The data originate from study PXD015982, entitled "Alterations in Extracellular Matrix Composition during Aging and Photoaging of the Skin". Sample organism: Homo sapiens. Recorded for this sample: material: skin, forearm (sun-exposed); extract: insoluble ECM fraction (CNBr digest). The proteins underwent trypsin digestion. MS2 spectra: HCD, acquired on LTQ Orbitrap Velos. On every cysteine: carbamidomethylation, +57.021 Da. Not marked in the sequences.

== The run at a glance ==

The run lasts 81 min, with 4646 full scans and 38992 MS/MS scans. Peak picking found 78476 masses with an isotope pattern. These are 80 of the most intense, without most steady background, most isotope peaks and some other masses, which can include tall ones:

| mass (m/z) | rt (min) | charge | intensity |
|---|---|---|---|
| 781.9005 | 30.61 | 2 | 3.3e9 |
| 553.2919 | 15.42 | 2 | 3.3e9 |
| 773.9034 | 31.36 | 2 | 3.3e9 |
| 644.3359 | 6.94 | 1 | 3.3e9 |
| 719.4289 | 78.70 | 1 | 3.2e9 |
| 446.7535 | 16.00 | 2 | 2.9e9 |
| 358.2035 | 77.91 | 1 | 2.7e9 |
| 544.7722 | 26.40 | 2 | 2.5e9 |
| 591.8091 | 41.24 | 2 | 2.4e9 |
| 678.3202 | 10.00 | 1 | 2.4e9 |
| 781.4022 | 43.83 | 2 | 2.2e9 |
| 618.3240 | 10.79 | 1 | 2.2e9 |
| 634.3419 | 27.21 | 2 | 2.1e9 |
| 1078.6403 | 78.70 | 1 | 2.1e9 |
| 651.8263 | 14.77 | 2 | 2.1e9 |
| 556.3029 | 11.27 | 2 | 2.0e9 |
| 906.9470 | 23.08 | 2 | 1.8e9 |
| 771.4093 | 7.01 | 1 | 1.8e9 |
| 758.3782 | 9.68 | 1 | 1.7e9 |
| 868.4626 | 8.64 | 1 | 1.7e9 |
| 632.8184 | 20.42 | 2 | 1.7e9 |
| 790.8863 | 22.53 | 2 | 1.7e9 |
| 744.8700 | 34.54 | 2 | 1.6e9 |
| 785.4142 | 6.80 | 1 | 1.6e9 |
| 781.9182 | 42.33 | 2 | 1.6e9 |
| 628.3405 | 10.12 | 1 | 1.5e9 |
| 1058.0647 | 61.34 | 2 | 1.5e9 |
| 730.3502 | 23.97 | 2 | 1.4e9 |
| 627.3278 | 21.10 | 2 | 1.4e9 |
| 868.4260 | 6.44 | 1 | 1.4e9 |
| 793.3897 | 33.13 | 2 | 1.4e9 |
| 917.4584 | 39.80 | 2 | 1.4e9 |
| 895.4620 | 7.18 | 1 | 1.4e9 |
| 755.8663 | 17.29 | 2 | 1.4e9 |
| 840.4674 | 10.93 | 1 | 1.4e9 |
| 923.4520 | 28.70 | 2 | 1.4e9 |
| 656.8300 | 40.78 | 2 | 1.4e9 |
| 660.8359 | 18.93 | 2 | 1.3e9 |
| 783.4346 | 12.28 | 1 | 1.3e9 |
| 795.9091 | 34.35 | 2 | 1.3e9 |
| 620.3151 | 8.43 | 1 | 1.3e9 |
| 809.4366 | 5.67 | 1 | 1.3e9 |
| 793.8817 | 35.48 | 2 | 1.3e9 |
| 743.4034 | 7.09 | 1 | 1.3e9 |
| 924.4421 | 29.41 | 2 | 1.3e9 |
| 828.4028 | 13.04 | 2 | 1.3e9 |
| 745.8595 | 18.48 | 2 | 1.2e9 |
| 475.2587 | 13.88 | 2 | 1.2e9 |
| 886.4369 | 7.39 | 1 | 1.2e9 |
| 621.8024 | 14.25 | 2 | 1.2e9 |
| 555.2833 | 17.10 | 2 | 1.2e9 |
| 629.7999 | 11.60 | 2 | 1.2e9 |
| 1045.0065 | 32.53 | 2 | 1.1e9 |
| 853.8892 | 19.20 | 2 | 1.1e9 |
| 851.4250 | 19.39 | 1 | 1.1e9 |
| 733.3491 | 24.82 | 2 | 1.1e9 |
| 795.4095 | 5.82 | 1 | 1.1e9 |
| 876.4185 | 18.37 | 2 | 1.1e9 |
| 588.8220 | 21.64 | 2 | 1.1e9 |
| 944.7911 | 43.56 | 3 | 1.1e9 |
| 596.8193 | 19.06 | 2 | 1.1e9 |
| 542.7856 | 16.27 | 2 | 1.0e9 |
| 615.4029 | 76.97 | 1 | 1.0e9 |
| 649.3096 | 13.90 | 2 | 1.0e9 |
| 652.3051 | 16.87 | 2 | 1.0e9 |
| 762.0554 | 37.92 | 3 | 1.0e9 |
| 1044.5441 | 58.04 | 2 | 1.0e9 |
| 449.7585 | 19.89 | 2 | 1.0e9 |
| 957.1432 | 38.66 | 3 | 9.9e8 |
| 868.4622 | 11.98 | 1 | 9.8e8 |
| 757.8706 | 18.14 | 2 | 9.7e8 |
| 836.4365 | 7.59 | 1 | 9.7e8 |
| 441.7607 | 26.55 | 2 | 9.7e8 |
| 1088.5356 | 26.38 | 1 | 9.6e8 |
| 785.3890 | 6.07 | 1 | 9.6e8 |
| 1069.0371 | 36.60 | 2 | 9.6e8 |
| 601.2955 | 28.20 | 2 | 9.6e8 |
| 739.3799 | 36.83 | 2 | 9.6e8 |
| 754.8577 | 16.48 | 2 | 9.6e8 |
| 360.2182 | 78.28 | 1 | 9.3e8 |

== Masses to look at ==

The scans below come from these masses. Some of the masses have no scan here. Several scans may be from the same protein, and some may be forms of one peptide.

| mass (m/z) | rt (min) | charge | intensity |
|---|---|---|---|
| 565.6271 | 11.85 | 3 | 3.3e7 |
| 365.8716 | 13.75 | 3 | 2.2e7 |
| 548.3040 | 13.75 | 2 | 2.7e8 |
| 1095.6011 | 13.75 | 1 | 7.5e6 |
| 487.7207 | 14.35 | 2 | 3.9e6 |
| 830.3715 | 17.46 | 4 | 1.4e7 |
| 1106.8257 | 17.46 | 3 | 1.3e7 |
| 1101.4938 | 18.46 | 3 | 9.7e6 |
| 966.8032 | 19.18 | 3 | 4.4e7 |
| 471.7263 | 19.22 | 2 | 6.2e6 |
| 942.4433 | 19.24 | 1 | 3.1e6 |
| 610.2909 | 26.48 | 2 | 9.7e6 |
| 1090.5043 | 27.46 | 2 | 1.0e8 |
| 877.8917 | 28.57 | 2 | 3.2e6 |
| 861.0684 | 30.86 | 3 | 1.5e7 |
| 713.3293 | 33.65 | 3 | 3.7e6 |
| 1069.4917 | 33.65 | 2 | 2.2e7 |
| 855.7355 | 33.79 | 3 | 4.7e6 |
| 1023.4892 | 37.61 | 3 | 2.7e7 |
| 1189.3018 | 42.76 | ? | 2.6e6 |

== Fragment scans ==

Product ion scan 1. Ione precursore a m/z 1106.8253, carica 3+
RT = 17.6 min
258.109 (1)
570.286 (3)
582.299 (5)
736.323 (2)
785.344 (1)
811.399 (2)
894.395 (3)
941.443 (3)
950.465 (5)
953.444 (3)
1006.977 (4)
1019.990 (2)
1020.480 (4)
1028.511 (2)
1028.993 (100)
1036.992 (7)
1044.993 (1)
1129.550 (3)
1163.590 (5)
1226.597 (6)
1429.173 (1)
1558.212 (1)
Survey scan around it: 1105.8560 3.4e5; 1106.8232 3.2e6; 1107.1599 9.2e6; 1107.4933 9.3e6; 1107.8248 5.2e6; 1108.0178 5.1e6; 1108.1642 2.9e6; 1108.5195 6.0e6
Proposed sequence: GM(ox)P(ox)GSP(ox)GGP(ox)GSDGKP(ox)GPPGSQGESGRP(ox)GPP(ox)GPSGPR
Confidence: 0.15
Other candidates: GM(ox)P(ox)GSP(ox)GGP(ox)GSDGKPGPP(ox)GSQGESGRP(ox)GPP(ox)GPSGPR, probability 0.15
Source protein: Collagen alpha-1(III) chain (COL3A1, P02461), if the peptide is right
Fragment matches under the best match:
258.109 (1) <unassigned>
570.286 (3) <unassigned>
582.299 (5) <y12++>
736.323 (2) <unassigned>
785.344 (1) <unassigned>
811.399 (2) <unassigned>
894.395 (3) <unassigned>
941.443 (3) <unassigned>
950.465 (5) <y10>
953.444 (3) <unassigned>
1006.977 (4) <unassigned>
1019.990 (2) <unassigned>
1020.480 (4) <unassigned>
1028.511 (2) <unassigned>
1028.993 (100) <unassigned>
1036.992 (7) <y22++>
1044.993 (1) <unassigned>
1129.550 (3) <y24++>
1163.590 (5) <y12>
1226.597 (6) <unassigned>
1429.173 (1) <unassigned>
1558.212 (1) <unassigned>

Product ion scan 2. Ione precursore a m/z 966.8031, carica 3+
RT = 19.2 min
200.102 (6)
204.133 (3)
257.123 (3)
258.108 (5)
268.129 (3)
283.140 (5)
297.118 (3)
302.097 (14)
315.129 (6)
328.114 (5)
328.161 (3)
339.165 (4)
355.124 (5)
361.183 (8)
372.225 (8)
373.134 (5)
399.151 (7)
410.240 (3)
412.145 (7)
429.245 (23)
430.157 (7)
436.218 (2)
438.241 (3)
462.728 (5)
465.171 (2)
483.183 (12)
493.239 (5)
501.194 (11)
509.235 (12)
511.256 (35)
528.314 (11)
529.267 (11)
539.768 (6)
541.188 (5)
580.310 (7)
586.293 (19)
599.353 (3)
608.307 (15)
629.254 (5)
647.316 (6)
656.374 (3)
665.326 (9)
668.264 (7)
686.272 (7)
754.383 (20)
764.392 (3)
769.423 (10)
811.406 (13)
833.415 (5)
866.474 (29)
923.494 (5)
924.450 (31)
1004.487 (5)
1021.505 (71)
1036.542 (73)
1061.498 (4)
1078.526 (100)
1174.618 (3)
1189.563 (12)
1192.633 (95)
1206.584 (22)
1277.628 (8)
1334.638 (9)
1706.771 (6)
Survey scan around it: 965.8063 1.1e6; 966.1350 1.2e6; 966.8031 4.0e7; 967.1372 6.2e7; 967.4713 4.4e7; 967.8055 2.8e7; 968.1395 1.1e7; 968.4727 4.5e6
Proposed sequence: no peptide assigned

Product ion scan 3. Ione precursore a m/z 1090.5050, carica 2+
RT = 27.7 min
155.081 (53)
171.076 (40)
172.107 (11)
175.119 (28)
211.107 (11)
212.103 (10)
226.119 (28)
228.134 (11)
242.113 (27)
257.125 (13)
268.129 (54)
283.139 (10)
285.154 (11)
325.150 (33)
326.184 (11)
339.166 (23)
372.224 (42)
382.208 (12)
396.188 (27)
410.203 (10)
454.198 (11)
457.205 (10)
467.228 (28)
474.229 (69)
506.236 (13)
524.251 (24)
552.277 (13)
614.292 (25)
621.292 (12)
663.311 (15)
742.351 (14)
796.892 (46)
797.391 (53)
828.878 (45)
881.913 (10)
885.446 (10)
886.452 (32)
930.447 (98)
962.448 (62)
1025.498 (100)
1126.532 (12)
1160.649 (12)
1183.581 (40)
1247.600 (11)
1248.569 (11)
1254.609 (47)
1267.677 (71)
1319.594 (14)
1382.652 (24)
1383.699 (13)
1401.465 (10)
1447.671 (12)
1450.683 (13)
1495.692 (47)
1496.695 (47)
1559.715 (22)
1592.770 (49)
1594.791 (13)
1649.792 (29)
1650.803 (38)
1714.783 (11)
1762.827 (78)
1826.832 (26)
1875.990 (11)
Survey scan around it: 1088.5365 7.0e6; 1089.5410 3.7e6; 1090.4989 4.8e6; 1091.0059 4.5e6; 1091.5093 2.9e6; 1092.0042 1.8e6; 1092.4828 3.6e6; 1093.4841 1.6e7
Proposed sequence: GAAGPP(ox)GPP(ox)GAAGTP(ox)GLQGM(ox)P(ox)GER
Confidence: 0.40
Source protein: Collagen alpha-1(III) chain (COL3A1, P02461), if the peptide is right
Fragment matches:
155.081 (53) <unassigned>
171.076 (40) <unassigned>
172.107 (11) <a3>
175.119 (28) <y1>
211.107 (11) <unassigned>
212.103 (10) <unassigned>
226.119 (28) <internal-AGP>
228.134 (11) <unassigned>
242.113 (27) <internal-P(ox)GA>
257.125 (13) <b4>
268.129 (54) <internal-GPP(ox)>
283.139 (10) <unassigned>
285.154 (11) <unassigned>
325.150 (33) <internal-GPP(ox)G>
326.184 (11) <unassigned>
339.166 (23) <internal-AGPP(ox)>
372.224 (42) <unassigned>
382.208 (12) <unassigned>
396.188 (27) <unassigned>
410.203 (10) <internal-PP(ox)GAA>
454.198 (11) <unassigned>
457.205 (10) <y4-NH3>
467.228 (28) <b6>
474.229 (69) <y4>
506.236 (13) <b7-H2O>
524.251 (24) <b7>
552.277 (13) <unassigned>
614.292 (25) <y6-CH4SO>
621.292 (12) <b8>
663.311 (15) <unassigned>
742.351 (14) <y7-CH4SO>
796.892 (46) <y17-CH4SO++>
797.391 (53) <y17-CH4SO++ isotope>
828.878 (45) <y17++>
881.913 (10) <unassigned>
885.446 (10) <unassigned>
886.452 (32) <unassigned>
930.447 (98) <y20-CH4SO++>
962.448 (62) <y20++>
1025.498 (100) <y10-CH4SO>
1126.532 (12) <unassigned>
1160.649 (12) <unassigned>
1183.581 (40) <unassigned>
1247.600 (11) <unassigned>
1248.569 (11) <unassigned>
1254.609 (47) <y13-CH4SO>
1267.677 (71) <unassigned>
1319.594 (14) <unassigned>
1382.652 (24) <unassigned>
1383.699 (13) <unassigned>
1401.465 (10) <unassigned>
1447.671 (12) <unassigned>
1450.683 (13) <unassigned>
1495.692 (47) <unassigned>
1496.695 (47) <unassigned>
1559.715 (22) <b19>
1592.770 (49) <y17-CH4SO>
1594.791 (13) <unassigned>
1649.792 (29) <y18-CH4SO>
1650.803 (38) <y18-CH4SO isotope>
1714.783 (11) <unassigned>
1762.827 (78) <y19-CH4SO>
1826.832 (26) <y19>
1875.990 (11) <unassigned>

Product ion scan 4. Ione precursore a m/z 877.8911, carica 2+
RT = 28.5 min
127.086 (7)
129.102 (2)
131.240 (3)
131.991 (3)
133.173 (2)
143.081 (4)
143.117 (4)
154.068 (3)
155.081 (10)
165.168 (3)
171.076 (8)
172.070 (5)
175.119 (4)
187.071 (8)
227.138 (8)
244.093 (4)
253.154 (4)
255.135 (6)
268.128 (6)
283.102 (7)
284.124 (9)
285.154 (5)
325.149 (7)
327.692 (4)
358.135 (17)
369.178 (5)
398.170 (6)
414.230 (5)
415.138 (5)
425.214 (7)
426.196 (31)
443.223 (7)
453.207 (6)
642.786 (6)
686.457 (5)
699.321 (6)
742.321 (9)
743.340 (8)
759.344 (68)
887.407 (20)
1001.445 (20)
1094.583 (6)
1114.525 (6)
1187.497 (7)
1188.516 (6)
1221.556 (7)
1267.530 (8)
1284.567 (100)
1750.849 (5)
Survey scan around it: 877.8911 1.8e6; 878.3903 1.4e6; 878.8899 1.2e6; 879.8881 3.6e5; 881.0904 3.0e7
Proposed sequence: GENGLPGENGAP(ox)GPM(ox)GP(ox)R
Confidence: 0.25
Other candidates: GENGLPGENGAP(ox)GP(ox)MGP(ox)R, probability 0.10; GENGLPGENGAP(ox)GP(ox)M(ox)GPR, probability 0.05
Source protein: Collagen alpha-1(III) chain (COL3A1, P02461), if the peptide is right
Fragment matches under the best match:
127.086 (7) <internal-PG-CO>
129.102 (2) <unassigned>
131.240 (3) <unassigned>
131.991 (3) <unassigned>
133.173 (2) <unassigned>
143.081 (4) <internal-P(ox)G-CO>
143.117 (4) <unassigned>
154.068 (3) <unassigned>
155.081 (10) <internal-PG>
165.168 (3) <unassigned>
171.076 (8) <internal-P(ox)G>
172.070 (5) <internal-NG>
175.119 (4) <y1>
187.071 (8) <b2>
227.138 (8) <unassigned>
244.093 (4) <internal-EN>
253.154 (4) <unassigned>
255.135 (6) <unassigned>
268.128 (6) <internal-P(ox)GP>
283.102 (7) <b3-H2O>
284.124 (9) <internal-PGE>
285.154 (5) <internal-NGL>
325.149 (7) <unassigned>
327.692 (4) <unassigned>
358.135 (17) <b4>
369.178 (5) <unassigned>
398.170 (6) <unassigned>
414.230 (5) <unassigned>
415.138 (5) <unassigned>
425.214 (7) <unassigned>
426.196 (31) <unassigned>
443.223 (7) <unassigned>
453.207 (6) <b5-H2O>
642.786 (6) <y13++>
686.457 (5) <unassigned>
699.321 (6) <y14++>
742.321 (9) <y7-NH3>
743.340 (8) <unassigned>
759.344 (68) <y7>
887.407 (20) <y9>
1001.445 (20) <y10>
1094.583 (6) <unassigned>
1114.525 (6) <unassigned>
1187.497 (7) <y12>
1188.516 (6) <unassigned>
1221.556 (7) <unassigned>
1267.530 (8) <y13-NH3>
1284.567 (100) <y13>
1750.849 (5) <unassigned>

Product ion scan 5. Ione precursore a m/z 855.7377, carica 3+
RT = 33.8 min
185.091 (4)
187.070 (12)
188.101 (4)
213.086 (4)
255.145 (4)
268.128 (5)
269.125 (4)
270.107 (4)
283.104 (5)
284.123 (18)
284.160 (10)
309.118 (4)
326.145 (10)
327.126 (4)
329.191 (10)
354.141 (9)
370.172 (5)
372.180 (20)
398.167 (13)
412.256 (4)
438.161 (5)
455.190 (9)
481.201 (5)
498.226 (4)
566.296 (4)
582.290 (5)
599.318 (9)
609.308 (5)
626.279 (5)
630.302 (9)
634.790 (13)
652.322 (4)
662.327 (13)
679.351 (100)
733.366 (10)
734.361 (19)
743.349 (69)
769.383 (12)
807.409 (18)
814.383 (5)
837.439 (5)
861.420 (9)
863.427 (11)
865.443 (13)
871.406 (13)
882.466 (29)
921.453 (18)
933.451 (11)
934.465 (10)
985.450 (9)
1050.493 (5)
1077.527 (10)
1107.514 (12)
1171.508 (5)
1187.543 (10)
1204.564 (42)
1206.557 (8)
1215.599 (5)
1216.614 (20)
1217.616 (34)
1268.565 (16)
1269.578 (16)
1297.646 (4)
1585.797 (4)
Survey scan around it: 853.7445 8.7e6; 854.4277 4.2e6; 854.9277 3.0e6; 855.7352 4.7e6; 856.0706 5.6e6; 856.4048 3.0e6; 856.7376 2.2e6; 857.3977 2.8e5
Proposed sequence: GETGAP(ox)GLKGENGLPGENGAP(ox)GPM(ox)GPR
Confidence: 0.20
Other candidates: GETGAP(ox)GLKGENGLPGENGAP(ox)GP(ox)MGPR, probability 0.15
Source protein: Collagen alpha-1(III) chain (COL3A1, P02461), if the peptide is right
Fragment matches under the best match:
185.091 (4) <unassigned>
187.070 (12) <b2>
188.101 (4) <unassigned>
213.086 (4) <unassigned>
255.145 (4) <y2-NH3>
268.128 (5) <internal-P(ox)GP>
269.125 (4) <unassigned>
270.107 (4) <b3-H2O>
283.104 (5) <unassigned>
284.123 (18) <internal-PGE>
284.160 (10) <internal-P(ox)GL>
309.118 (4) <unassigned>
326.145 (10) <unassigned>
327.126 (4) <b4-H2O>
329.191 (10) <y3>
354.141 (9) <unassigned>
370.172 (5) <unassigned>
372.180 (20) <y7++>
398.167 (13) <b5-H2O>
412.256 (4) <internal-P(ox)GLK>
438.161 (5) <unassigned>
455.190 (9) <internal-PGENG>
481.201 (5) <unassigned>
498.226 (4) <unassigned>
566.296 (4) <unassigned>
582.290 (5) <unassigned>
599.318 (9) <unassigned>
609.308 (5) <unassigned>
626.279 (5) <y13-NH3++>
630.302 (9) <y6>
634.790 (13) <y13++>
652.322 (4) <unassigned>
662.327 (13) <unassigned>
679.351 (100) <y7-CH4SO>
733.366 (10) <unassigned>
734.361 (19) <unassigned>
743.349 (69) <y7>
769.383 (12) <unassigned>
807.409 (18) <y9-CH4SO>
814.383 (5) <y8>
837.439 (5) <unassigned>
861.420 (9) <unassigned>
863.427 (11) <unassigned>
865.443 (13) <unassigned>
871.406 (13) <y9>
882.466 (29) <unassigned>
921.453 (18) <y10-CH4SO>
933.451 (11) <unassigned>
934.465 (10) <unassigned>
985.450 (9) <y10>
1050.493 (5) <y11-CH4SO>
1077.527 (10) <unassigned>
1107.514 (12) <y12-CH4SO>
1171.508 (5) <y12>
1187.543 (10) <b26-NH3++>
1204.564 (42) <y13-CH4SO>
1206.557 (8) <unassigned>
1215.599 (5) <unassigned>
1216.614 (20) <unassigned>
1217.616 (34) <unassigned>
1268.565 (16) <y13>
1269.578 (16) <y13 isotope>
1297.646 (4) <b14>
1585.797 (4) <unassigned>

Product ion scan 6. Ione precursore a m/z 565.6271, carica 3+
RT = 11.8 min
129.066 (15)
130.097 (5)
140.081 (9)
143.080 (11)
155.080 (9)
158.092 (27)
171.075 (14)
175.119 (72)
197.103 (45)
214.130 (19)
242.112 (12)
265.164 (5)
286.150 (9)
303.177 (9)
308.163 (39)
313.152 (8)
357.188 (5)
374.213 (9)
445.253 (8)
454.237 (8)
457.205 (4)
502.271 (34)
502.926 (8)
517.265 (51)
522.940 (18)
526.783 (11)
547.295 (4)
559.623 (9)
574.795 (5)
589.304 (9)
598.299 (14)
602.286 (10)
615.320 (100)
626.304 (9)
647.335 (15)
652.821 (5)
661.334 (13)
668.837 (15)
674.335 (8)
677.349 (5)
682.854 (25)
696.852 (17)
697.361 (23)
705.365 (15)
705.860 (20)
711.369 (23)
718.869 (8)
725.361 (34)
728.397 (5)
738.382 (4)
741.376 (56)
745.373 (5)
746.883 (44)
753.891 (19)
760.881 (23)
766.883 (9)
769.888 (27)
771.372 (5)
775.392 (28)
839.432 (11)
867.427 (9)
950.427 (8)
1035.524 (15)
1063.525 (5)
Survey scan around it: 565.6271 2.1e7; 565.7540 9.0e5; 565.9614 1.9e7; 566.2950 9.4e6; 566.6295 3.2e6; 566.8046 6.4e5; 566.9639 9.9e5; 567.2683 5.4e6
Proposed sequence: GAP(ox)GERGRP(ox)GLP(ox)GAAGAR
Confidence: 0.70
Source protein: Collagen alpha-1(III) chain (COL3A1, P02461), if the peptide is right
Fragment matches:
129.066 (15) <b2>
130.097 (5) <unassigned>
140.081 (9) <unassigned>
143.080 (11) <internal-AA>
155.080 (9) <unassigned>
158.092 (27) <y1-NH3>
171.075 (14) <internal-P(ox)G>
175.119 (72) <y1>
197.103 (45) <unassigned>
214.130 (19) <internal-RG>
242.112 (12) <b3>
265.164 (5) <unassigned>
286.150 (9) <y3-NH3>
303.177 (9) <y3>
308.163 (39) <y7++>
313.152 (8) <internal-P(ox)GAA>
357.188 (5) <y4-NH3>
374.213 (9) <y4>
445.253 (8) <y5>
454.237 (8) <unassigned>
457.205 (4) <unassigned>
502.271 (34) <y6>
502.926 (8) <unassigned>
517.265 (51) <unassigned>
522.940 (18) <y16+++>
526.783 (11) <unassigned>
547.295 (4) <unassigned>
559.623 (9) <parent-H2O+++>
574.795 (5) <unassigned>
589.304 (9) <unassigned>
598.299 (14) <y7-NH3>
602.286 (10) <unassigned>
615.320 (100) <y7>
626.304 (9) <unassigned>
647.335 (15) <unassigned>
652.821 (5) <b14-NH3++>
661.334 (13) <b14++>
668.837 (15) <unassigned>
674.335 (8) <unassigned>
677.349 (5) <unassigned>
682.854 (25) <unassigned>
696.852 (17) <b15++>
697.361 (23) <b15++ isotope>
705.365 (15) <unassigned>
705.860 (20) <unassigned>
711.369 (23) <y8-NH3>
718.869 (8) <y15-NH3++>
725.361 (34) <b16++>
728.397 (5) <y8>
738.382 (4) <unassigned>
741.376 (56) <unassigned>
745.373 (5) <unassigned>
746.883 (44) <unassigned>
753.891 (19) <unassigned>
760.881 (23) <b17++>
766.883 (9) <unassigned>
769.888 (27) <unassigned>
771.372 (5) <unassigned>
775.392 (28) <y16-NH3++>
839.432 (11) <unassigned>
867.427 (9) <unassigned>
950.427 (8) <unassigned>
1035.524 (15) <unassigned>
1063.525 (5) <b11-NH3>

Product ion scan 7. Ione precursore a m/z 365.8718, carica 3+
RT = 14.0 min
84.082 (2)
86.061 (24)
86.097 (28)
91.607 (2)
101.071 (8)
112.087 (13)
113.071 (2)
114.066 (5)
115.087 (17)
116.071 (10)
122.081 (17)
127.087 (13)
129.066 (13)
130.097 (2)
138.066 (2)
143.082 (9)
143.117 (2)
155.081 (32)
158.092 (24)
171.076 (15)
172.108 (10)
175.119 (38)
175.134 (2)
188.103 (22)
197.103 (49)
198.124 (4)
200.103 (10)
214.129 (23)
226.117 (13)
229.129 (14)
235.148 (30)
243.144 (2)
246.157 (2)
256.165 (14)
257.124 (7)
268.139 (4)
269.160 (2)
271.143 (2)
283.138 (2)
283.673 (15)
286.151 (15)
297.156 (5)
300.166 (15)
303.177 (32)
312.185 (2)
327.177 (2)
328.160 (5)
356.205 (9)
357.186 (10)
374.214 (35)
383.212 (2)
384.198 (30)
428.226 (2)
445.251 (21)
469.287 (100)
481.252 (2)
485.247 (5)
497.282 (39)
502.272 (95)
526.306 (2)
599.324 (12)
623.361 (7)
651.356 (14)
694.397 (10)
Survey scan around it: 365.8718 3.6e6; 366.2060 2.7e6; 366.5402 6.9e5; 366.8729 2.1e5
Proposed sequence: GRP(ox)GLPGAAGAR
Confidence: 0.90
Source protein: Collagen alpha-1(III) chain (COL3A1, P02461)
Fragment matches:
84.082 (2) <unassigned>
86.061 (24) <unassigned>
86.097 (28) <imm(L/I)>
91.607 (2) <unassigned>
101.071 (8) <internal-GA-CO>
112.087 (13) <imm(R-NH3)>
113.071 (2) <unassigned>
114.066 (5) <unassigned>
115.087 (17) <internal-AA-CO>
116.071 (10) <unassigned>
122.081 (17) <unassigned>
127.087 (13) <internal-PG-CO>
129.066 (13) <internal-GA>
130.097 (2) <unassigned>
138.066 (2) <unassigned>
143.082 (9) <internal-AA>
143.117 (2) <unassigned>
155.081 (32) <internal-PG>
158.092 (24) <y1-NH3>
171.076 (15) <internal-P(ox)G>
172.108 (10) <unassigned>
175.119 (38) <y1>
175.134 (2) <unassigned>
188.103 (22) <unassigned>
197.103 (49) <b2-NH3>
198.124 (4) <unassigned>
200.103 (10) <internal-GAA>
214.129 (23) <b2>
226.117 (13) <internal-PGA>
229.129 (14) <y2-NH3>
235.148 (30) <unassigned>
243.144 (2) <unassigned>
246.157 (2) <y2>
256.165 (14) <unassigned>
257.124 (7) <internal-GAAG>
268.139 (4) <unassigned>
269.160 (2) <unassigned>
271.143 (2) <unassigned>
283.138 (2) <unassigned>
283.673 (15) <unassigned>
286.151 (15) <y3-NH3>
297.156 (5) <internal-PGAA>
300.166 (15) <y7++>
303.177 (32) <y3>
312.185 (2) <unassigned>
327.177 (2) <b3>
328.160 (5) <unassigned>
356.205 (9) <y4-H2O>
357.186 (10) <y4-NH3>
374.214 (35) <y4>
383.212 (2) <unassigned>
384.198 (30) <b4>
428.226 (2) <y5-NH3>
445.251 (21) <y5>
469.287 (100) <a5>
481.252 (2) <unassigned>
485.247 (5) <y6-NH3>
497.282 (39) <b5>
502.272 (95) <y6>
526.306 (2) <unassigned>
599.324 (12) <y7>
623.361 (7) <a7>
651.356 (14) <b7>
694.397 (10) <unassigned>

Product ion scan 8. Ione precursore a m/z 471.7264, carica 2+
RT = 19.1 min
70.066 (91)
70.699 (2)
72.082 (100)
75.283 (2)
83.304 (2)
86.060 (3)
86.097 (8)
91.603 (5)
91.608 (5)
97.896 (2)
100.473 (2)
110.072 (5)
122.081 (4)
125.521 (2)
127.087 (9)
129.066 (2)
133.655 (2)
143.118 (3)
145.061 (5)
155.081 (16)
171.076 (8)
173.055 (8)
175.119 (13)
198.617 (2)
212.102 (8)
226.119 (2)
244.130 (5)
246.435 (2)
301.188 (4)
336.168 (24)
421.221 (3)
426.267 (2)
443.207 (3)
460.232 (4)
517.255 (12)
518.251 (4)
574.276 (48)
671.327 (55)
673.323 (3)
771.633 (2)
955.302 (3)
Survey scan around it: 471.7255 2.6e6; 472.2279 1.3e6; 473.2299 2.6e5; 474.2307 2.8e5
Proposed sequence: DGVPGGPGMR
Confidence: 0.99
Source protein: Collagen alpha-1(III) chain (COL3A1, P02461)
Fragment matches:
70.066 (91) <imm(P)>
70.699 (2) <unassigned>
72.082 (100) <imm(V)>
75.283 (2) <unassigned>
83.304 (2) <unassigned>
86.060 (3) <unassigned>
86.097 (8) <unassigned>
91.603 (5) <unassigned>
91.608 (5) <unassigned>
97.896 (2) <unassigned>
100.473 (2) <unassigned>
110.072 (5) <unassigned>
122.081 (4) <unassigned>
125.521 (2) <unassigned>
127.087 (9) <internal-PG-CO>
129.066 (2) <unassigned>
133.655 (2) <unassigned>
143.118 (3) <unassigned>
145.061 (5) <a2>
155.081 (16) <internal-PG>
171.076 (8) <unassigned>
173.055 (8) <b2>
175.119 (13) <y1>
198.617 (2) <unassigned>
212.102 (8) <internal-PGG>
226.119 (2) <unassigned>
244.130 (5) <a3>
246.435 (2) <unassigned>
301.188 (4) <unassigned>
336.168 (24) <y7++>
421.221 (3) <unassigned>
426.267 (2) <unassigned>
443.207 (3) <y4-NH3>
460.232 (4) <y4>
517.255 (12) <y5>
518.251 (4) <unassigned>
574.276 (48) <y6>
671.327 (55) <y7>
673.323 (3) <unassigned>
771.633 (2) <unassigned>
955.302 (3) <unassigned>

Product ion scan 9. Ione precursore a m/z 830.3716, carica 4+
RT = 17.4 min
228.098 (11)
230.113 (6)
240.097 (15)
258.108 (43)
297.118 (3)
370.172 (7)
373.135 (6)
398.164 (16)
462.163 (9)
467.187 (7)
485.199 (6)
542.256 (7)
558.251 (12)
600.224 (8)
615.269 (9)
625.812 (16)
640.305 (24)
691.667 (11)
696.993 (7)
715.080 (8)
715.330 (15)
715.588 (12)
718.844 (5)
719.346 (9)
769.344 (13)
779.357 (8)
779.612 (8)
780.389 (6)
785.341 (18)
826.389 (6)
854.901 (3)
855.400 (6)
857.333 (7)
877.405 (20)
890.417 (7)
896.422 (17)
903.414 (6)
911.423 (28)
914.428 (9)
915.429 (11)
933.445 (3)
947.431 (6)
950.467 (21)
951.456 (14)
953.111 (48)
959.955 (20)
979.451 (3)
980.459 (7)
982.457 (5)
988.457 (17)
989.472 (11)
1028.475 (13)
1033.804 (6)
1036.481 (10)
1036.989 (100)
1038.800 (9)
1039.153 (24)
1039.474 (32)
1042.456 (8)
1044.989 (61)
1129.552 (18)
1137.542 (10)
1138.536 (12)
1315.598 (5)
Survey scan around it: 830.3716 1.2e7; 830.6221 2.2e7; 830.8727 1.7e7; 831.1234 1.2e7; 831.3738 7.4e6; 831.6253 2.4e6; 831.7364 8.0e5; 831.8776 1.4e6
Proposed sequence: GM(ox)P(ox)GSP(ox)GGP(ox)GSDGKPGPP(ox)GSQGESGRP(ox)GPP(ox)GPSGPR
Confidence: 0.10
Other candidates: GM(ox)P(ox)GSP(ox)GGPGSDGKP(ox)GPP(ox)GSQGESGRP(ox)GPP(ox)GPSGPR, probability 0.10; GMP(ox)GSP(ox)GGP(ox)GSDGKP(ox)GPP(ox)GSQGESGRP(ox)GPP(ox)GPSGPR, probability 0.05; GM(ox)P(ox)GSPGGP(ox)GSDGKP(ox)GPP(ox)GSQGESGRP(ox)GPP(ox)GPSGPR, probability 0.05
Source protein: Collagen alpha-1(III) chain (COL3A1, P02461), if the peptide is right
Fragment matches under the best match:
228.098 (11) <internal-P(ox)GG>
230.113 (6) <unassigned>
240.097 (15) <internal-P(ox)GS-H2O>
258.108 (43) <internal-P(ox)GS>
297.118 (3) <unassigned>
370.172 (7) <unassigned>
373.135 (6) <internal-P(ox)GSD>
398.164 (16) <b5-CH4SO>
462.163 (9) <b5>
467.187 (7) <unassigned>
485.199 (6) <internal-P(ox)GSP(ox)GG>
542.256 (7) <unassigned>
558.251 (12) <internal-P(ox)GSDGK>
600.224 (8) <unassigned>
615.269 (9) <unassigned>
625.812 (16) <y13++>
640.305 (24) <y20+++>
691.667 (11) <y22+++>
696.993 (7) <unassigned>
715.080 (8) <unassigned>
715.330 (15) <unassigned>
715.588 (12) <unassigned>
718.844 (5) <y15++>
719.346 (9) <y15++ isotope>
769.344 (13) <unassigned>
779.357 (8) <y34++++>
779.612 (8) <y34++++ isotope>
780.389 (6) <y8>
785.341 (18) <unassigned>
826.389 (6) <y17++>
854.901 (3) <y18++>
855.400 (6) <y18++ isotope>
857.333 (7) <unassigned>
877.405 (20) <y28+++>
890.417 (7) <unassigned>
896.422 (17) <y29+++>
903.414 (6) <unassigned>
911.423 (28) <y19++>
914.428 (9) <unassigned>
915.429 (11) <y30+++>
933.445 (3) <y10-NH3>
947.431 (6) <unassigned>
950.467 (21) <y10>
951.456 (14) <y20-NH3++>
953.111 (48) <y31+++>
959.955 (20) <y20++>
979.451 (3) <y21-H2O++>
980.459 (7) <unassigned>
982.457 (5) <unassigned>
988.457 (17) <y21++>
989.472 (11) <unassigned>
1028.475 (13) <y22-NH3++>
1033.804 (6) <unassigned>
1036.481 (10) <unassigned>
1036.989 (100) <y22++>
1038.800 (9) <y34+++>
1039.153 (24) <unassigned>
1039.474 (32) <unassigned>
1042.456 (8) <unassigned>
1044.989 (61) <unassigned>
1129.552 (18) <y24++>
1137.542 (10) <unassigned>
1138.536 (12) <unassigned>
1315.598 (5) <y28++>

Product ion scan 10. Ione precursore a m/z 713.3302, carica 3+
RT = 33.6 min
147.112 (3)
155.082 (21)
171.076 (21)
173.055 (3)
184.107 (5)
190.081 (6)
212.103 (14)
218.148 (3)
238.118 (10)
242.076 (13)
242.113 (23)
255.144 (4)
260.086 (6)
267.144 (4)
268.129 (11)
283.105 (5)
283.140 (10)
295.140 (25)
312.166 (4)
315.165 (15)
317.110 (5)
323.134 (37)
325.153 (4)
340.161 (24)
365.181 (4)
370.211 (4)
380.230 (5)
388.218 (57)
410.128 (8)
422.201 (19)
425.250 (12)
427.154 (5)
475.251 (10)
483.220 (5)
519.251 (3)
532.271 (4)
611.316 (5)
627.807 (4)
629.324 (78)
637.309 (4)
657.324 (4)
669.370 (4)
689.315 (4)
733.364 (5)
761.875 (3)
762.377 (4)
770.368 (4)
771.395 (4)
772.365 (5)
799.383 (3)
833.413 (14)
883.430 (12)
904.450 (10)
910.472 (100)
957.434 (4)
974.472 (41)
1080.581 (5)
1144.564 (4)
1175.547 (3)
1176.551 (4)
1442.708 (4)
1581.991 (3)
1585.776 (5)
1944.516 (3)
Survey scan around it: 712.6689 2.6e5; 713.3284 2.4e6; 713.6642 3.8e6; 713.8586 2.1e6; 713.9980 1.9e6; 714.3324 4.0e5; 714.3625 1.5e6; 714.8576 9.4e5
Proposed sequence: GSDGQP(ox)GPP(ox)GPPGTAGFPGSP(ox)GAK
Confidence: 0.30
Other candidates: GSDGQPGPP(ox)GPP(ox)GTAGFPGSP(ox)GAK, probability 0.25; GSDGQP(ox)GPPGPP(ox)GTAGFPGSP(ox)GAK, probability 0.10
Source protein: Collagen alpha-1(III) chain (COL3A1, P02461), if the peptide is right
Fragment matches under the best match:
147.112 (3) <y1>
155.082 (21) <unassigned>
171.076 (21) <unassigned>
173.055 (3) <unassigned>
184.107 (5) <unassigned>
190.081 (6) <unassigned>
212.103 (14) <unassigned>
218.148 (3) <y2>
238.118 (10) <unassigned>
242.076 (13) <b3-H2O>
242.113 (23) <internal-PGS>
255.144 (4) <unassigned>
260.086 (6) <b3>
267.144 (4) <unassigned>
268.129 (11) <internal-P(ox)GP>
283.105 (5) <unassigned>
283.140 (10) <unassigned>
295.140 (25) <unassigned>
312.166 (4) <unassigned>
315.165 (15) <y7++>
317.110 (5) <b4>
323.134 (37) <unassigned>
325.153 (4) <unassigned>
340.161 (24) <unassigned>
365.181 (4) <internal-PP(ox)GP>
370.211 (4) <y4-H2O>
380.230 (5) <unassigned>
388.218 (57) <y4>
410.128 (8) <unassigned>
422.201 (19) <internal-P(ox)GPPG>
425.250 (12) <unassigned>
427.154 (5) <b5-H2O>
475.251 (10) <y5>
483.220 (5) <internal-PGSP(ox)GA>
519.251 (3) <internal-PP(ox)GPPG>
532.271 (4) <y6>
611.316 (5) <y7-H2O>
627.807 (4) <unassigned>
629.324 (78) <y7>
637.309 (4) <unassigned>
657.324 (4) <y15++>
669.370 (4) <unassigned>
689.315 (4) <unassigned>
733.364 (5) <unassigned>
761.875 (3) <unassigned>
762.377 (4) <y17++>
770.368 (4) <unassigned>
771.395 (4) <unassigned>
772.365 (5) <unassigned>
799.383 (3) <unassigned>
833.413 (14) <y9>
883.430 (12) <unassigned>
904.450 (10) <y10>
910.472 (100) <unassigned>
957.434 (4) <unassigned>
974.472 (41) <unassigned>
1080.581 (5) <unassigned>
1144.564 (4) <unassigned>
1175.547 (3) <unassigned>
1176.551 (4) <unassigned>
1442.708 (4) <unassigned>
1581.991 (3) <unassigned>
1585.776 (5) <unassigned>
1944.516 (3) <unassigned>

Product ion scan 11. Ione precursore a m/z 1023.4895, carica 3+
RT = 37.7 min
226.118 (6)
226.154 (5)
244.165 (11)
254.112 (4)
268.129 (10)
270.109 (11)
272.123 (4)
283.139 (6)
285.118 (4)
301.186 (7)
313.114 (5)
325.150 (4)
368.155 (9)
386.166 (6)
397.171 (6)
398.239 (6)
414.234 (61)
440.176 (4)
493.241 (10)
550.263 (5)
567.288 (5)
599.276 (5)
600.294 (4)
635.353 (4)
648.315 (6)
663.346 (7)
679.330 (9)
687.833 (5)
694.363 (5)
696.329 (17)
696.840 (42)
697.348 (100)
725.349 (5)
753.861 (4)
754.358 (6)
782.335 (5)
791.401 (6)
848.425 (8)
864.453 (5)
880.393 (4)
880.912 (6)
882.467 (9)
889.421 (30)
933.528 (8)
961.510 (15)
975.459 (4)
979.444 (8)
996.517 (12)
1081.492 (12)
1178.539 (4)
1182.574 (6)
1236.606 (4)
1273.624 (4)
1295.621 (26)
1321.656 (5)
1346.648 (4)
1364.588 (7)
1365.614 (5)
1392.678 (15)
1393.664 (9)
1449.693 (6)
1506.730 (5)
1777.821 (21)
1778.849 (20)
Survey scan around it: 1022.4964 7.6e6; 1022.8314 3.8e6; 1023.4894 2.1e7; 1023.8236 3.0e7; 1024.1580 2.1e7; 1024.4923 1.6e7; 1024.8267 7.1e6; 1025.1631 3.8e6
Proposed sequence: GDTGPP(ox)GPQGLQGLP(ox)GTGGPP(ox)GENGKPGEP(ox)GPK
Confidence: 0.35
Source protein: Collagen alpha-1(III) chain (COL3A1, P02461), if the peptide is right
Fragment matches:
226.118 (6) <internal-PQ>
226.154 (5) <y2-H2O>
244.165 (11) <y2>
254.112 (4) <internal-P(ox)GT-H2O>
268.129 (10) <internal-GPP(ox)>
270.109 (11) <unassigned>
272.123 (4) <internal-P(ox)GT>
283.139 (6) <internal-GPQ>
285.118 (4) <unassigned>
301.186 (7) <y3>
313.114 (5) <b4-H2O>
325.150 (4) <internal-GPP(ox)G>
368.155 (9) <unassigned>
386.166 (6) <internal-P(ox)GTGG>
397.171 (6) <internal-PP(ox)GE>
398.239 (6) <unassigned>
414.234 (61) <y4>
440.176 (4) <unassigned>
493.241 (10) <internal-PP(ox)GPQ>
550.263 (5) <internal-PP(ox)GPQG>
567.288 (5) <unassigned>
599.276 (5) <internal-P(ox)GENGK>
600.294 (4) <y6>
635.353 (4) <unassigned>
648.315 (6) <y13++>
663.346 (7) <unassigned>
679.330 (9) <unassigned>
687.833 (5) <y14-H2O++>
694.363 (5) <unassigned>
696.329 (17) <unassigned>
696.840 (42) <y14++>
697.348 (100) <y7>
725.349 (5) <y15++>
753.861 (4) <y16++>
754.358 (6) <y16++ isotope>
782.335 (5) <unassigned>
791.401 (6) <unassigned>
848.425 (8) <unassigned>
864.453 (5) <y9-H2O>
880.393 (4) <unassigned>
880.912 (6) <y19-NH3++>
882.467 (9) <y9>
889.421 (30) <y19++>
933.528 (8) <unassigned>
961.510 (15) <unassigned>
975.459 (4) <b11-H2O>
979.444 (8) <unassigned>
996.517 (12) <y10>
1081.492 (12) <unassigned>
1178.539 (4) <b13>
1182.574 (6) <y12>
1236.606 (4) <unassigned>
1273.624 (4) <b14-H2O>
1295.621 (26) <y13>
1321.656 (5) <unassigned>
1346.648 (4) <unassigned>
1364.588 (7) <unassigned>
1365.614 (5) <unassigned>
1392.678 (15) <y14>
1393.664 (9) <unassigned>
1449.693 (6) <y15>
1506.730 (5) <y16>
1777.821 (21) <y19>
1778.849 (20) <unassigned>

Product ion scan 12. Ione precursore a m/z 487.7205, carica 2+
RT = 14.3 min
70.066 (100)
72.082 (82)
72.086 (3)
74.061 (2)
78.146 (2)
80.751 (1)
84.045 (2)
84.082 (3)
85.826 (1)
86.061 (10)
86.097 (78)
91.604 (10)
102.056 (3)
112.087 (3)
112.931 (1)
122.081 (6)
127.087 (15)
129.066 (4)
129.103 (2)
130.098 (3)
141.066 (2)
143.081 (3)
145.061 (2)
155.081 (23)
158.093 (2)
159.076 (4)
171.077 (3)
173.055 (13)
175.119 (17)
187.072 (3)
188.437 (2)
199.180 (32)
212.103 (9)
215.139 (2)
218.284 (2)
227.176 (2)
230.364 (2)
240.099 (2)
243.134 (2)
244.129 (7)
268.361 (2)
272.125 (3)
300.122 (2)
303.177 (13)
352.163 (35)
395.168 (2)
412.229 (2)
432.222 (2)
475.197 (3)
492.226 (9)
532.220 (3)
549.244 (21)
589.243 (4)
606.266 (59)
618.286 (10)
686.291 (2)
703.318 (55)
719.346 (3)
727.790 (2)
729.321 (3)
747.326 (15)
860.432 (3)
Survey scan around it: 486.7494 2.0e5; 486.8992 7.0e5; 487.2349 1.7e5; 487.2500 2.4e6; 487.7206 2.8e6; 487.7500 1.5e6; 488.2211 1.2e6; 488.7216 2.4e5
Compared with scan 8, the neutral mass is about 31.99 Da heavier. Shared peaks include scan 8's b2 and y1. Shifted by that mass, divided by the ion's charge: that scan's y4 to 492.226, y5 to 549.244, y6 to 606.266, y7 to 703.318, y7++ to 352.163.
Proposed sequence: DGVPGGPGM(diox)R
Confidence: 0.85
Source protein: Collagen alpha-1(III) chain (COL3A1, P02461)
Fragment matches:
70.066 (100) <imm(P)>
72.082 (82) <imm(V)>
72.086 (3) <unassigned>
74.061 (2) <unassigned>
78.146 (2) <unassigned>
80.751 (1) <unassigned>
84.045 (2) <unassigned>
84.082 (3) <unassigned>
85.826 (1) <unassigned>
86.061 (10) <unassigned>
86.097 (78) <unassigned>
91.604 (10) <unassigned>
102.056 (3) <unassigned>
112.087 (3) <imm(R-NH3)>
112.931 (1) <unassigned>
122.081 (6) <unassigned>
127.087 (15) <internal-PG-CO>
129.066 (4) <unassigned>
129.103 (2) <unassigned>
130.098 (3) <unassigned>
141.066 (2) <unassigned>
143.081 (3) <unassigned>
145.061 (2) <a2>
155.081 (23) <internal-PG>
158.093 (2) <y1-NH3>
159.076 (4) <unassigned>
171.077 (3) <unassigned>
173.055 (13) <b2>
175.119 (17) <y1>
187.072 (3) <unassigned>
188.437 (2) <unassigned>
199.180 (32) <unassigned>
212.103 (9) <internal-PGG>
215.139 (2) <unassigned>
218.284 (2) <unassigned>
227.176 (2) <unassigned>
230.364 (2) <unassigned>
240.099 (2) <unassigned>
243.134 (2) <unassigned>
244.129 (7) <a3>
268.361 (2) <unassigned>
272.125 (3) <b3>
300.122 (2) <unassigned>
303.177 (13) <unassigned>
352.163 (35) <y7++>
395.168 (2) <y3>
412.229 (2) <unassigned>
432.222 (2) <unassigned>
475.197 (3) <y4-NH3>
492.226 (9) <y4>
532.220 (3) <y5-NH3>
549.244 (21) <y5>
589.243 (4) <y6-NH3>
606.266 (59) <y6>
618.286 (10) <unassigned>
686.291 (2) <y7-NH3>
703.318 (55) <y7>
719.346 (3) <unassigned>
727.790 (2) <unassigned>
729.321 (3) <unassigned>
747.326 (15) <unassigned>
860.432 (3) <unassigned>

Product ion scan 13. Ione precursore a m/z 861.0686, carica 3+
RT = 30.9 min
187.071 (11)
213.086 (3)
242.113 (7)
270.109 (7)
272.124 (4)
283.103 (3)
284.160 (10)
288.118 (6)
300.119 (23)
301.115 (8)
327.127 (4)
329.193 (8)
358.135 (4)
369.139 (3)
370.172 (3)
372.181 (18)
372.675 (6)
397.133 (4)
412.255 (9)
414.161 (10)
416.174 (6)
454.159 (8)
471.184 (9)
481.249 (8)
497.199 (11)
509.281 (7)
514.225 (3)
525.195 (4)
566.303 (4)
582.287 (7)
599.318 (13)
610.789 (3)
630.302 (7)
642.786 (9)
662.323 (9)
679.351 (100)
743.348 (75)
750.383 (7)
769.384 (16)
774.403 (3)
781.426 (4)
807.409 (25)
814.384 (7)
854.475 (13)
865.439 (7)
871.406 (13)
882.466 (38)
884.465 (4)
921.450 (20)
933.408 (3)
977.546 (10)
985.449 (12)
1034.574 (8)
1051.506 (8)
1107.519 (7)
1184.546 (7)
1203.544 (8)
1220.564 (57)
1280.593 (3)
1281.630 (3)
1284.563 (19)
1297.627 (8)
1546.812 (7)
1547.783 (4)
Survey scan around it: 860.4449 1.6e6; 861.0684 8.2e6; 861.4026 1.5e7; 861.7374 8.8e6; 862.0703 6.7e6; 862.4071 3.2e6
Proposed sequence: GETGAP(ox)GLKGENGLP(ox)GENGAP(ox)GPM(ox)GPR
Confidence: 0.25
Other candidates: GETGAP(ox)GLKGENGLP(ox)GENGAP(ox)GP(ox)MGPR, probability 0.10
Source protein: Collagen alpha-1(III) chain (COL3A1, P02461), if the peptide is right
Fragment matches under the best match:
187.071 (11) <b2>
213.086 (3) <unassigned>
242.113 (7) <internal-GAP(ox)>
270.109 (7) <b3-H2O>
272.124 (4) <unassigned>
283.103 (3) <internal-GEN-H2O>
284.160 (10) <internal-P(ox)GL>
288.118 (6) <b3>
300.119 (23) <internal-P(ox)GE>
301.115 (8) <internal-GEN>
327.127 (4) <b4-H2O>
329.193 (8) <y3>
358.135 (4) <internal-GENG>
369.139 (3) <unassigned>
370.172 (3) <unassigned>
372.181 (18) <y7++>
372.675 (6) <unassigned>
397.133 (4) <unassigned>
412.255 (9) <internal-P(ox)GLK>
414.161 (10) <internal-P(ox)GEN>
416.174 (6) <b5>
454.159 (8) <unassigned>
471.184 (9) <internal-P(ox)GENG>
481.249 (8) <unassigned>
497.199 (11) <unassigned>
509.281 (7) <y5-CH4SO>
514.225 (3) <unassigned>
525.195 (4) <unassigned>
566.303 (4) <y6-CH4SO>
582.287 (7) <unassigned>
599.318 (13) <unassigned>
610.789 (3) <unassigned>
630.302 (7) <y6>
642.786 (9) <y13++>
662.323 (9) <unassigned>
679.351 (100) <y7-CH4SO>
743.348 (75) <y7>
750.383 (7) <y8-CH4SO>
769.384 (16) <unassigned>
774.403 (3) <unassigned>
781.426 (4) <unassigned>
807.409 (25) <y9-CH4SO>
814.384 (7) <y8>
854.475 (13) <unassigned>
865.439 (7) <unassigned>
871.406 (13) <y9>
882.466 (38) <unassigned>
884.465 (4) <unassigned>
921.450 (20) <y10-CH4SO>
933.408 (3) <unassigned>
977.546 (10) <unassigned>
985.449 (12) <y10>
1034.574 (8) <unassigned>
1051.506 (8) <unassigned>
1107.519 (7) <y12-CH4SO>
1184.546 (7) <b13>
1203.544 (8) <unassigned>
1220.564 (57) <y13-CH4SO>
1280.593 (3) <b14-NH3>
1281.630 (3) <unassigned>
1284.563 (19) <y13>
1297.627 (8) <b14>
1546.812 (7) <unassigned>
1547.783 (4) <unassigned>

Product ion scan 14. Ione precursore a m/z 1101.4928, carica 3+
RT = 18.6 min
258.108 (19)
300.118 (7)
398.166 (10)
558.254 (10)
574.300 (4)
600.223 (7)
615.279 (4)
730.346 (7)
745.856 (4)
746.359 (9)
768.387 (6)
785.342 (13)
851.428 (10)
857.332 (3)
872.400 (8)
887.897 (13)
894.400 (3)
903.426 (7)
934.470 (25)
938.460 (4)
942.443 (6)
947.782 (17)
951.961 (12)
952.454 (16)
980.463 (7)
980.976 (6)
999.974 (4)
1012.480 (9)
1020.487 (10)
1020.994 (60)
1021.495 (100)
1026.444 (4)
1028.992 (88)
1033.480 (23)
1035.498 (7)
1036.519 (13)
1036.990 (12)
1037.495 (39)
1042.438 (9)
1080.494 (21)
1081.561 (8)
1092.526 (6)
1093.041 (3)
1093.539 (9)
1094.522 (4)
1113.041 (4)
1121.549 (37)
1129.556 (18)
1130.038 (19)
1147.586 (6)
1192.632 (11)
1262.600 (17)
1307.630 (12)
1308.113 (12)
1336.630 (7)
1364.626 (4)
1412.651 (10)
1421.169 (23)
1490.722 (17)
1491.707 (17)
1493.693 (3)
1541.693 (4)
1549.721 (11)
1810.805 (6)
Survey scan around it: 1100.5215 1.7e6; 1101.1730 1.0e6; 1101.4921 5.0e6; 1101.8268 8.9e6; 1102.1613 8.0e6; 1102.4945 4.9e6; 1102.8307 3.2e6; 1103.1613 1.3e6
Proposed sequence: GM(ox)P(ox)GSP(ox)GGP(ox)GSDGKPGPP(ox)GSQGESGRP(ox)GPPGPSGPR
Confidence: 0.20
Other candidates: GM(ox)P(ox)GSP(ox)GGP(ox)GSDGKPGPP(ox)GSQGESGRPGPP(ox)GPSGPR, probability 0.20
Source protein: Collagen alpha-1(III) chain (COL3A1, P02461), if the peptide is right
Fragment matches under the best match:
258.108 (19) <internal-P(ox)GS>
300.118 (7) <unassigned>
398.166 (10) <b5-CH4SO>
558.254 (10) <internal-P(ox)GSDGK>
574.300 (4) <y12++>
600.223 (7) <unassigned>
615.279 (4) <unassigned>
730.346 (7) <unassigned>
745.856 (4) <unassigned>
746.359 (9) <unassigned>
768.387 (6) <unassigned>
785.342 (13) <unassigned>
851.428 (10) <unassigned>
857.332 (3) <unassigned>
872.400 (8) <unassigned>
887.897 (13) <unassigned>
894.400 (3) <unassigned>
903.426 (7) <y19++>
934.470 (25) <y10>
938.460 (4) <unassigned>
942.443 (6) <unassigned>
947.782 (17) <unassigned>
951.961 (12) <y20++>
952.454 (16) <y20++ isotope>
980.463 (7) <y21++>
980.976 (6) <unassigned>
999.974 (4) <unassigned>
1012.480 (9) <unassigned>
1020.487 (10) <y22-NH3++>
1020.994 (60) <unassigned>
1021.495 (100) <unassigned>
1026.444 (4) <unassigned>
1028.992 (88) <y22++>
1033.480 (23) <y34+++>
1035.498 (7) <unassigned>
1036.519 (13) <unassigned>
1036.990 (12) <unassigned>
1037.495 (39) <unassigned>
1042.438 (9) <unassigned>
1080.494 (21) <unassigned>
1081.561 (8) <unassigned>
1092.526 (6) <unassigned>
1093.041 (3) <y23++>
1093.539 (9) <y23++ isotope>
1094.522 (4) <unassigned>
1113.041 (4) <y24-NH3++>
1121.549 (37) <y24++>
1129.556 (18) <unassigned>
1130.038 (19) <unassigned>
1147.586 (6) <y12>
1192.632 (11) <unassigned>
1262.600 (17) <unassigned>
1307.630 (12) <y28++>
1308.113 (12) <unassigned>
1336.630 (7) <unassigned>
1364.626 (4) <y30++>
1412.651 (10) <y31-NH3++>
1421.169 (23) <y31++>
1490.722 (17) <unassigned>
1491.707 (17) <unassigned>
1493.693 (3) <unassigned>
1541.693 (4) <unassigned>
1549.721 (11) <y34++>
1810.805 (6) <unassigned>

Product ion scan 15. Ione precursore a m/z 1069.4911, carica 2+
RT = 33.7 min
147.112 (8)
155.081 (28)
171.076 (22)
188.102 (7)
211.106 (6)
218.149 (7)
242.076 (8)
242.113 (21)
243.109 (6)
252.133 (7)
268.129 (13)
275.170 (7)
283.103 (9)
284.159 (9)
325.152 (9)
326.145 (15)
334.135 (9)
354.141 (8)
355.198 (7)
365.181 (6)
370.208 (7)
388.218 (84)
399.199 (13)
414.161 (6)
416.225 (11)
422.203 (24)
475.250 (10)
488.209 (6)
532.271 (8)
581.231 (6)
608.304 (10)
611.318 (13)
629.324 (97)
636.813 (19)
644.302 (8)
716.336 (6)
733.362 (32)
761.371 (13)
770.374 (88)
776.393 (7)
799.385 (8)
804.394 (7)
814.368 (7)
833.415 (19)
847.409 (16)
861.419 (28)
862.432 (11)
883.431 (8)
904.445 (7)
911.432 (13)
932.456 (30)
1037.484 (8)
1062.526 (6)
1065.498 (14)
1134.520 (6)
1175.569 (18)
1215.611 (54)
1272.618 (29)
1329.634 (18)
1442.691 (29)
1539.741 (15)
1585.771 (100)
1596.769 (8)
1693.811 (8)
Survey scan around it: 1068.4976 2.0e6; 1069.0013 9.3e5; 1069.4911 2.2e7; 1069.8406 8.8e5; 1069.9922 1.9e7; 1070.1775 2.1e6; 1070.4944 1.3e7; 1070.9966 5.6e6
Proposed sequence: GSDGQPGPP(ox)GPP(ox)GTAGFPGSP(ox)GAK
Confidence: 0.90
Source protein: Collagen alpha-1(III) chain (COL3A1, P02461)
Fragment matches:
147.112 (8) <y1>
155.081 (28) <internal-PG>
171.076 (22) <internal-P(ox)G>
188.102 (7) <unassigned>
211.106 (6) <internal-PP(ox)>
218.149 (7) <y2>
242.076 (8) <b3-H2O>
242.113 (21) <internal-PGS>
243.109 (6) <unassigned>
252.133 (7) <internal-PGP>
268.129 (13) <internal-GPP(ox)>
275.170 (7) <y3>
283.103 (9) <unassigned>
284.159 (9) <unassigned>
325.152 (9) <internal-GPP(ox)G>
326.145 (15) <unassigned>
334.135 (9) <unassigned>
354.141 (8) <unassigned>
355.198 (7) <unassigned>
365.181 (6) <internal-PGPP(ox)>
370.208 (7) <y4-H2O>
388.218 (84) <y4>
399.199 (13) <unassigned>
414.161 (6) <unassigned>
416.225 (11) <unassigned>
422.203 (24) <internal-PGPP(ox)G>
475.250 (10) <y5>
488.209 (6) <unassigned>
532.271 (8) <y6>
581.231 (6) <b7-H2O>
608.304 (10) <unassigned>
611.318 (13) <y7-H2O>
629.324 (97) <y7>
636.813 (19) <y14++>
644.302 (8) <unassigned>
716.336 (6) <unassigned>
733.362 (32) <unassigned>
761.371 (13) <y17-H2O++>
770.374 (88) <y17++>
776.393 (7) <y8>
799.385 (8) <unassigned>
804.394 (7) <unassigned>
814.368 (7) <unassigned>
833.415 (19) <y9>
847.409 (16) <y19++>
861.419 (28) <unassigned>
862.432 (11) <unassigned>
883.431 (8) <unassigned>
904.445 (7) <y10>
911.432 (13) <y20++>
932.456 (30) <unassigned>
1037.484 (8) <unassigned>
1062.526 (6) <y12>
1065.498 (14) <unassigned>
1134.520 (6) <unassigned>
1175.569 (18) <y13>
1215.611 (54) <unassigned>
1272.618 (29) <y14>
1329.634 (18) <y15>
1442.691 (29) <y16>
1539.741 (15) <y17>
1585.771 (100) <unassigned>
1596.769 (8) <y18>
1693.811 (8) <y19>

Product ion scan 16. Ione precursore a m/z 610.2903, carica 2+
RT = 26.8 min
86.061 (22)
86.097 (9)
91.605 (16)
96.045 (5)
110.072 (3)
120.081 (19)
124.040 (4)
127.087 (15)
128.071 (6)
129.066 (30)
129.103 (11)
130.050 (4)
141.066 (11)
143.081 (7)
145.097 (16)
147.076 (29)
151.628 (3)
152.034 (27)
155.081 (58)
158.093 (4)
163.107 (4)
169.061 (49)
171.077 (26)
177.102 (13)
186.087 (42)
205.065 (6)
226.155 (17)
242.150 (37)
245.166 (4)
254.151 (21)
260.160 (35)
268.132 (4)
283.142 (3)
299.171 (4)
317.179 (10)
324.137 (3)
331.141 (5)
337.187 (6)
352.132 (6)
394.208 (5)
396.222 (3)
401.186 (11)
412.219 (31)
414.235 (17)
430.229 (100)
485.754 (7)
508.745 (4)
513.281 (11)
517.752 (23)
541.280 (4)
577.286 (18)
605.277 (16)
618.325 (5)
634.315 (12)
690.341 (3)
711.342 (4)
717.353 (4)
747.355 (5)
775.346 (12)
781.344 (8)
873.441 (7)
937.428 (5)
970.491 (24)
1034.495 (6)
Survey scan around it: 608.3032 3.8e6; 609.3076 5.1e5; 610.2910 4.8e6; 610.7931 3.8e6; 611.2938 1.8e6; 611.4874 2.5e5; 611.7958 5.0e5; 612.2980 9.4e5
Proposed sequence: GQPGVM(ox)GFP(ox)GP(ox)K
Confidence: 0.65
Other candidates: GQP(ox)GVMGFP(ox)GP(ox)K, probability 0.05
Source protein: Collagen alpha-1(III) chain (COL3A1, P02461) (or a close relative), if the peptide is right
Fragment matches under the best match:
86.061 (22) <unassigned>
86.097 (9) <unassigned>
91.605 (16) <unassigned>
96.045 (5) <unassigned>
110.072 (3) <unassigned>
120.081 (19) <imm(F)>
124.040 (4) <unassigned>
127.087 (15) <unassigned>
128.071 (6) <unassigned>
129.066 (30) <unassigned>
129.103 (11) <y1-H2O>
130.050 (4) <unassigned>
141.066 (11) <unassigned>
143.081 (7) <unassigned>
145.097 (16) <unassigned>
147.076 (29) <unassigned>
151.628 (3) <unassigned>
152.034 (27) <unassigned>
155.081 (58) <unassigned>
158.093 (4) <a2>
163.107 (4) <unassigned>
169.061 (49) <b2-NH3>
171.077 (26) <unassigned>
177.102 (13) <unassigned>
186.087 (42) <b2>
205.065 (6) <unassigned>
226.155 (17) <unassigned>
242.150 (37) <y2-H2O>
245.166 (4) <unassigned>
254.151 (21) <internal-PGV>
260.160 (35) <y2>
268.132 (4) <unassigned>
283.142 (3) <b3>
299.171 (4) <y3-H2O>
317.179 (10) <y3>
324.137 (3) <unassigned>
331.141 (5) <unassigned>
337.187 (6) <unassigned>
352.132 (6) <internal-M(ox)GF>
394.208 (5) <unassigned>
396.222 (3) <unassigned>
401.186 (11) <internal-PGVM(ox)>
412.219 (31) <y4-H2O>
414.235 (17) <unassigned>
430.229 (100) <y4>
485.754 (7) <y10-CH4SO++>
508.745 (4) <unassigned>
513.281 (11) <unassigned>
517.752 (23) <y10++>
541.280 (4) <unassigned>
577.286 (18) <unassigned>
605.277 (16) <internal-PGVM(ox)GF>
618.325 (5) <unassigned>
634.315 (12) <y6>
690.341 (3) <unassigned>
711.342 (4) <unassigned>
717.353 (4) <y7-CH4SO>
747.355 (5) <unassigned>
775.346 (12) <unassigned>
781.344 (8) <y7>
873.441 (7) <y9-CH4SO>
937.428 (5) <y9>
970.491 (24) <y10-CH4SO>
1034.495 (6) <y10>

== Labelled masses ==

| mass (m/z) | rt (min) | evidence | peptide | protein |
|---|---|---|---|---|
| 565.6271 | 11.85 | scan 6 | GAP(ox)GERGRP(ox)GLP(ox)GAAGAR (uncertain) | COL3A1, if the peptide is right |
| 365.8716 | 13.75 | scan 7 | GRP(ox)GLPGAAGAR | COL3A1 |
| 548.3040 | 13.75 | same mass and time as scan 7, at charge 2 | GRP(ox)GLPGAAGAR | COL3A1 |
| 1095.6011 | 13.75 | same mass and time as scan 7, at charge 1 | GRP(ox)GLPGAAGAR | COL3A1 |
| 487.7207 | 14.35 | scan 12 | DGVPGGPGM(diox)R | COL3A1 |
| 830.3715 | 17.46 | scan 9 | GM(ox)P(ox)GSP(ox)GGP(ox)GSDGKPGPP(ox)GSQGESGRP(ox)GPP(ox)GPSGPR (only a guess) | COL3A1, if the peptide is right |
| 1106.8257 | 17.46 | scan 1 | GM(ox)P(ox)GSP(ox)GGP(ox)GSDGKP(ox)GPPGSQGESGRP(ox)GPP(ox)GPSGPR (only a guess) | COL3A1, if the peptide is right |
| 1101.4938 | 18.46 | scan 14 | GM(ox)P(ox)GSP(ox)GGP(ox)GSDGKPGPP(ox)GSQGESGRP(ox)GPPGPSGPR (only a guess) | COL3A1, if the peptide is right |
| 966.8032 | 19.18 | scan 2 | unlabelled | - |
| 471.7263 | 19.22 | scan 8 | DGVPGGPGMR | COL3A1 |
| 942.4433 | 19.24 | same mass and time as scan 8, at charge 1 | DGVPGGPGMR | COL3A1 |
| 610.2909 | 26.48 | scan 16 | GQPGVM(ox)GFP(ox)GP(ox)K (uncertain) | COL3A1 (or a close relative), if the peptide is right |
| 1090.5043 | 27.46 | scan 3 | GAAGPP(ox)GPP(ox)GAAGTP(ox)GLQGM(ox)P(ox)GER (only a guess) | COL3A1, if the peptide is right |
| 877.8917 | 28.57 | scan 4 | GENGLPGENGAP(ox)GPM(ox)GP(ox)R (only a guess) | COL3A1, if the peptide is right |
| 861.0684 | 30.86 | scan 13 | GETGAP(ox)GLKGENGLP(ox)GENGAP(ox)GPM(ox)GPR (only a guess) | COL3A1, if the peptide is right |
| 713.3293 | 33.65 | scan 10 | GSDGQP(ox)GPP(ox)GPPGTAGFPGSP(ox)GAK (only a guess) | COL3A1, if the peptide is right |
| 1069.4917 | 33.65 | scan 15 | GSDGQPGPP(ox)GPP(ox)GTAGFPGSP(ox)GAK | COL3A1 |
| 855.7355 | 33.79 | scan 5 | GETGAP(ox)GLKGENGLPGENGAP(ox)GPM(ox)GPR (only a guess) | COL3A1, if the peptide is right |
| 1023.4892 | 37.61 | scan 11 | GDTGPP(ox)GPQGLQGLP(ox)GTGGPP(ox)GENGKPGEP(ox)GPK (only a guess) | COL3A1, if the peptide is right |
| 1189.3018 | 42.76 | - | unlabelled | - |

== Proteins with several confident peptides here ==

- Scans 7, 8, 12 and 15: 3 peptides of Collagen alpha-1(III) chain (COL3A1, P02461). These scans cover residues 309-320, 327-350 and 527-536 of its 1466 residues. Scans 1, 3, 4, 5, 6, 9, 10, 11, 13, 14 and 16 may belong here too.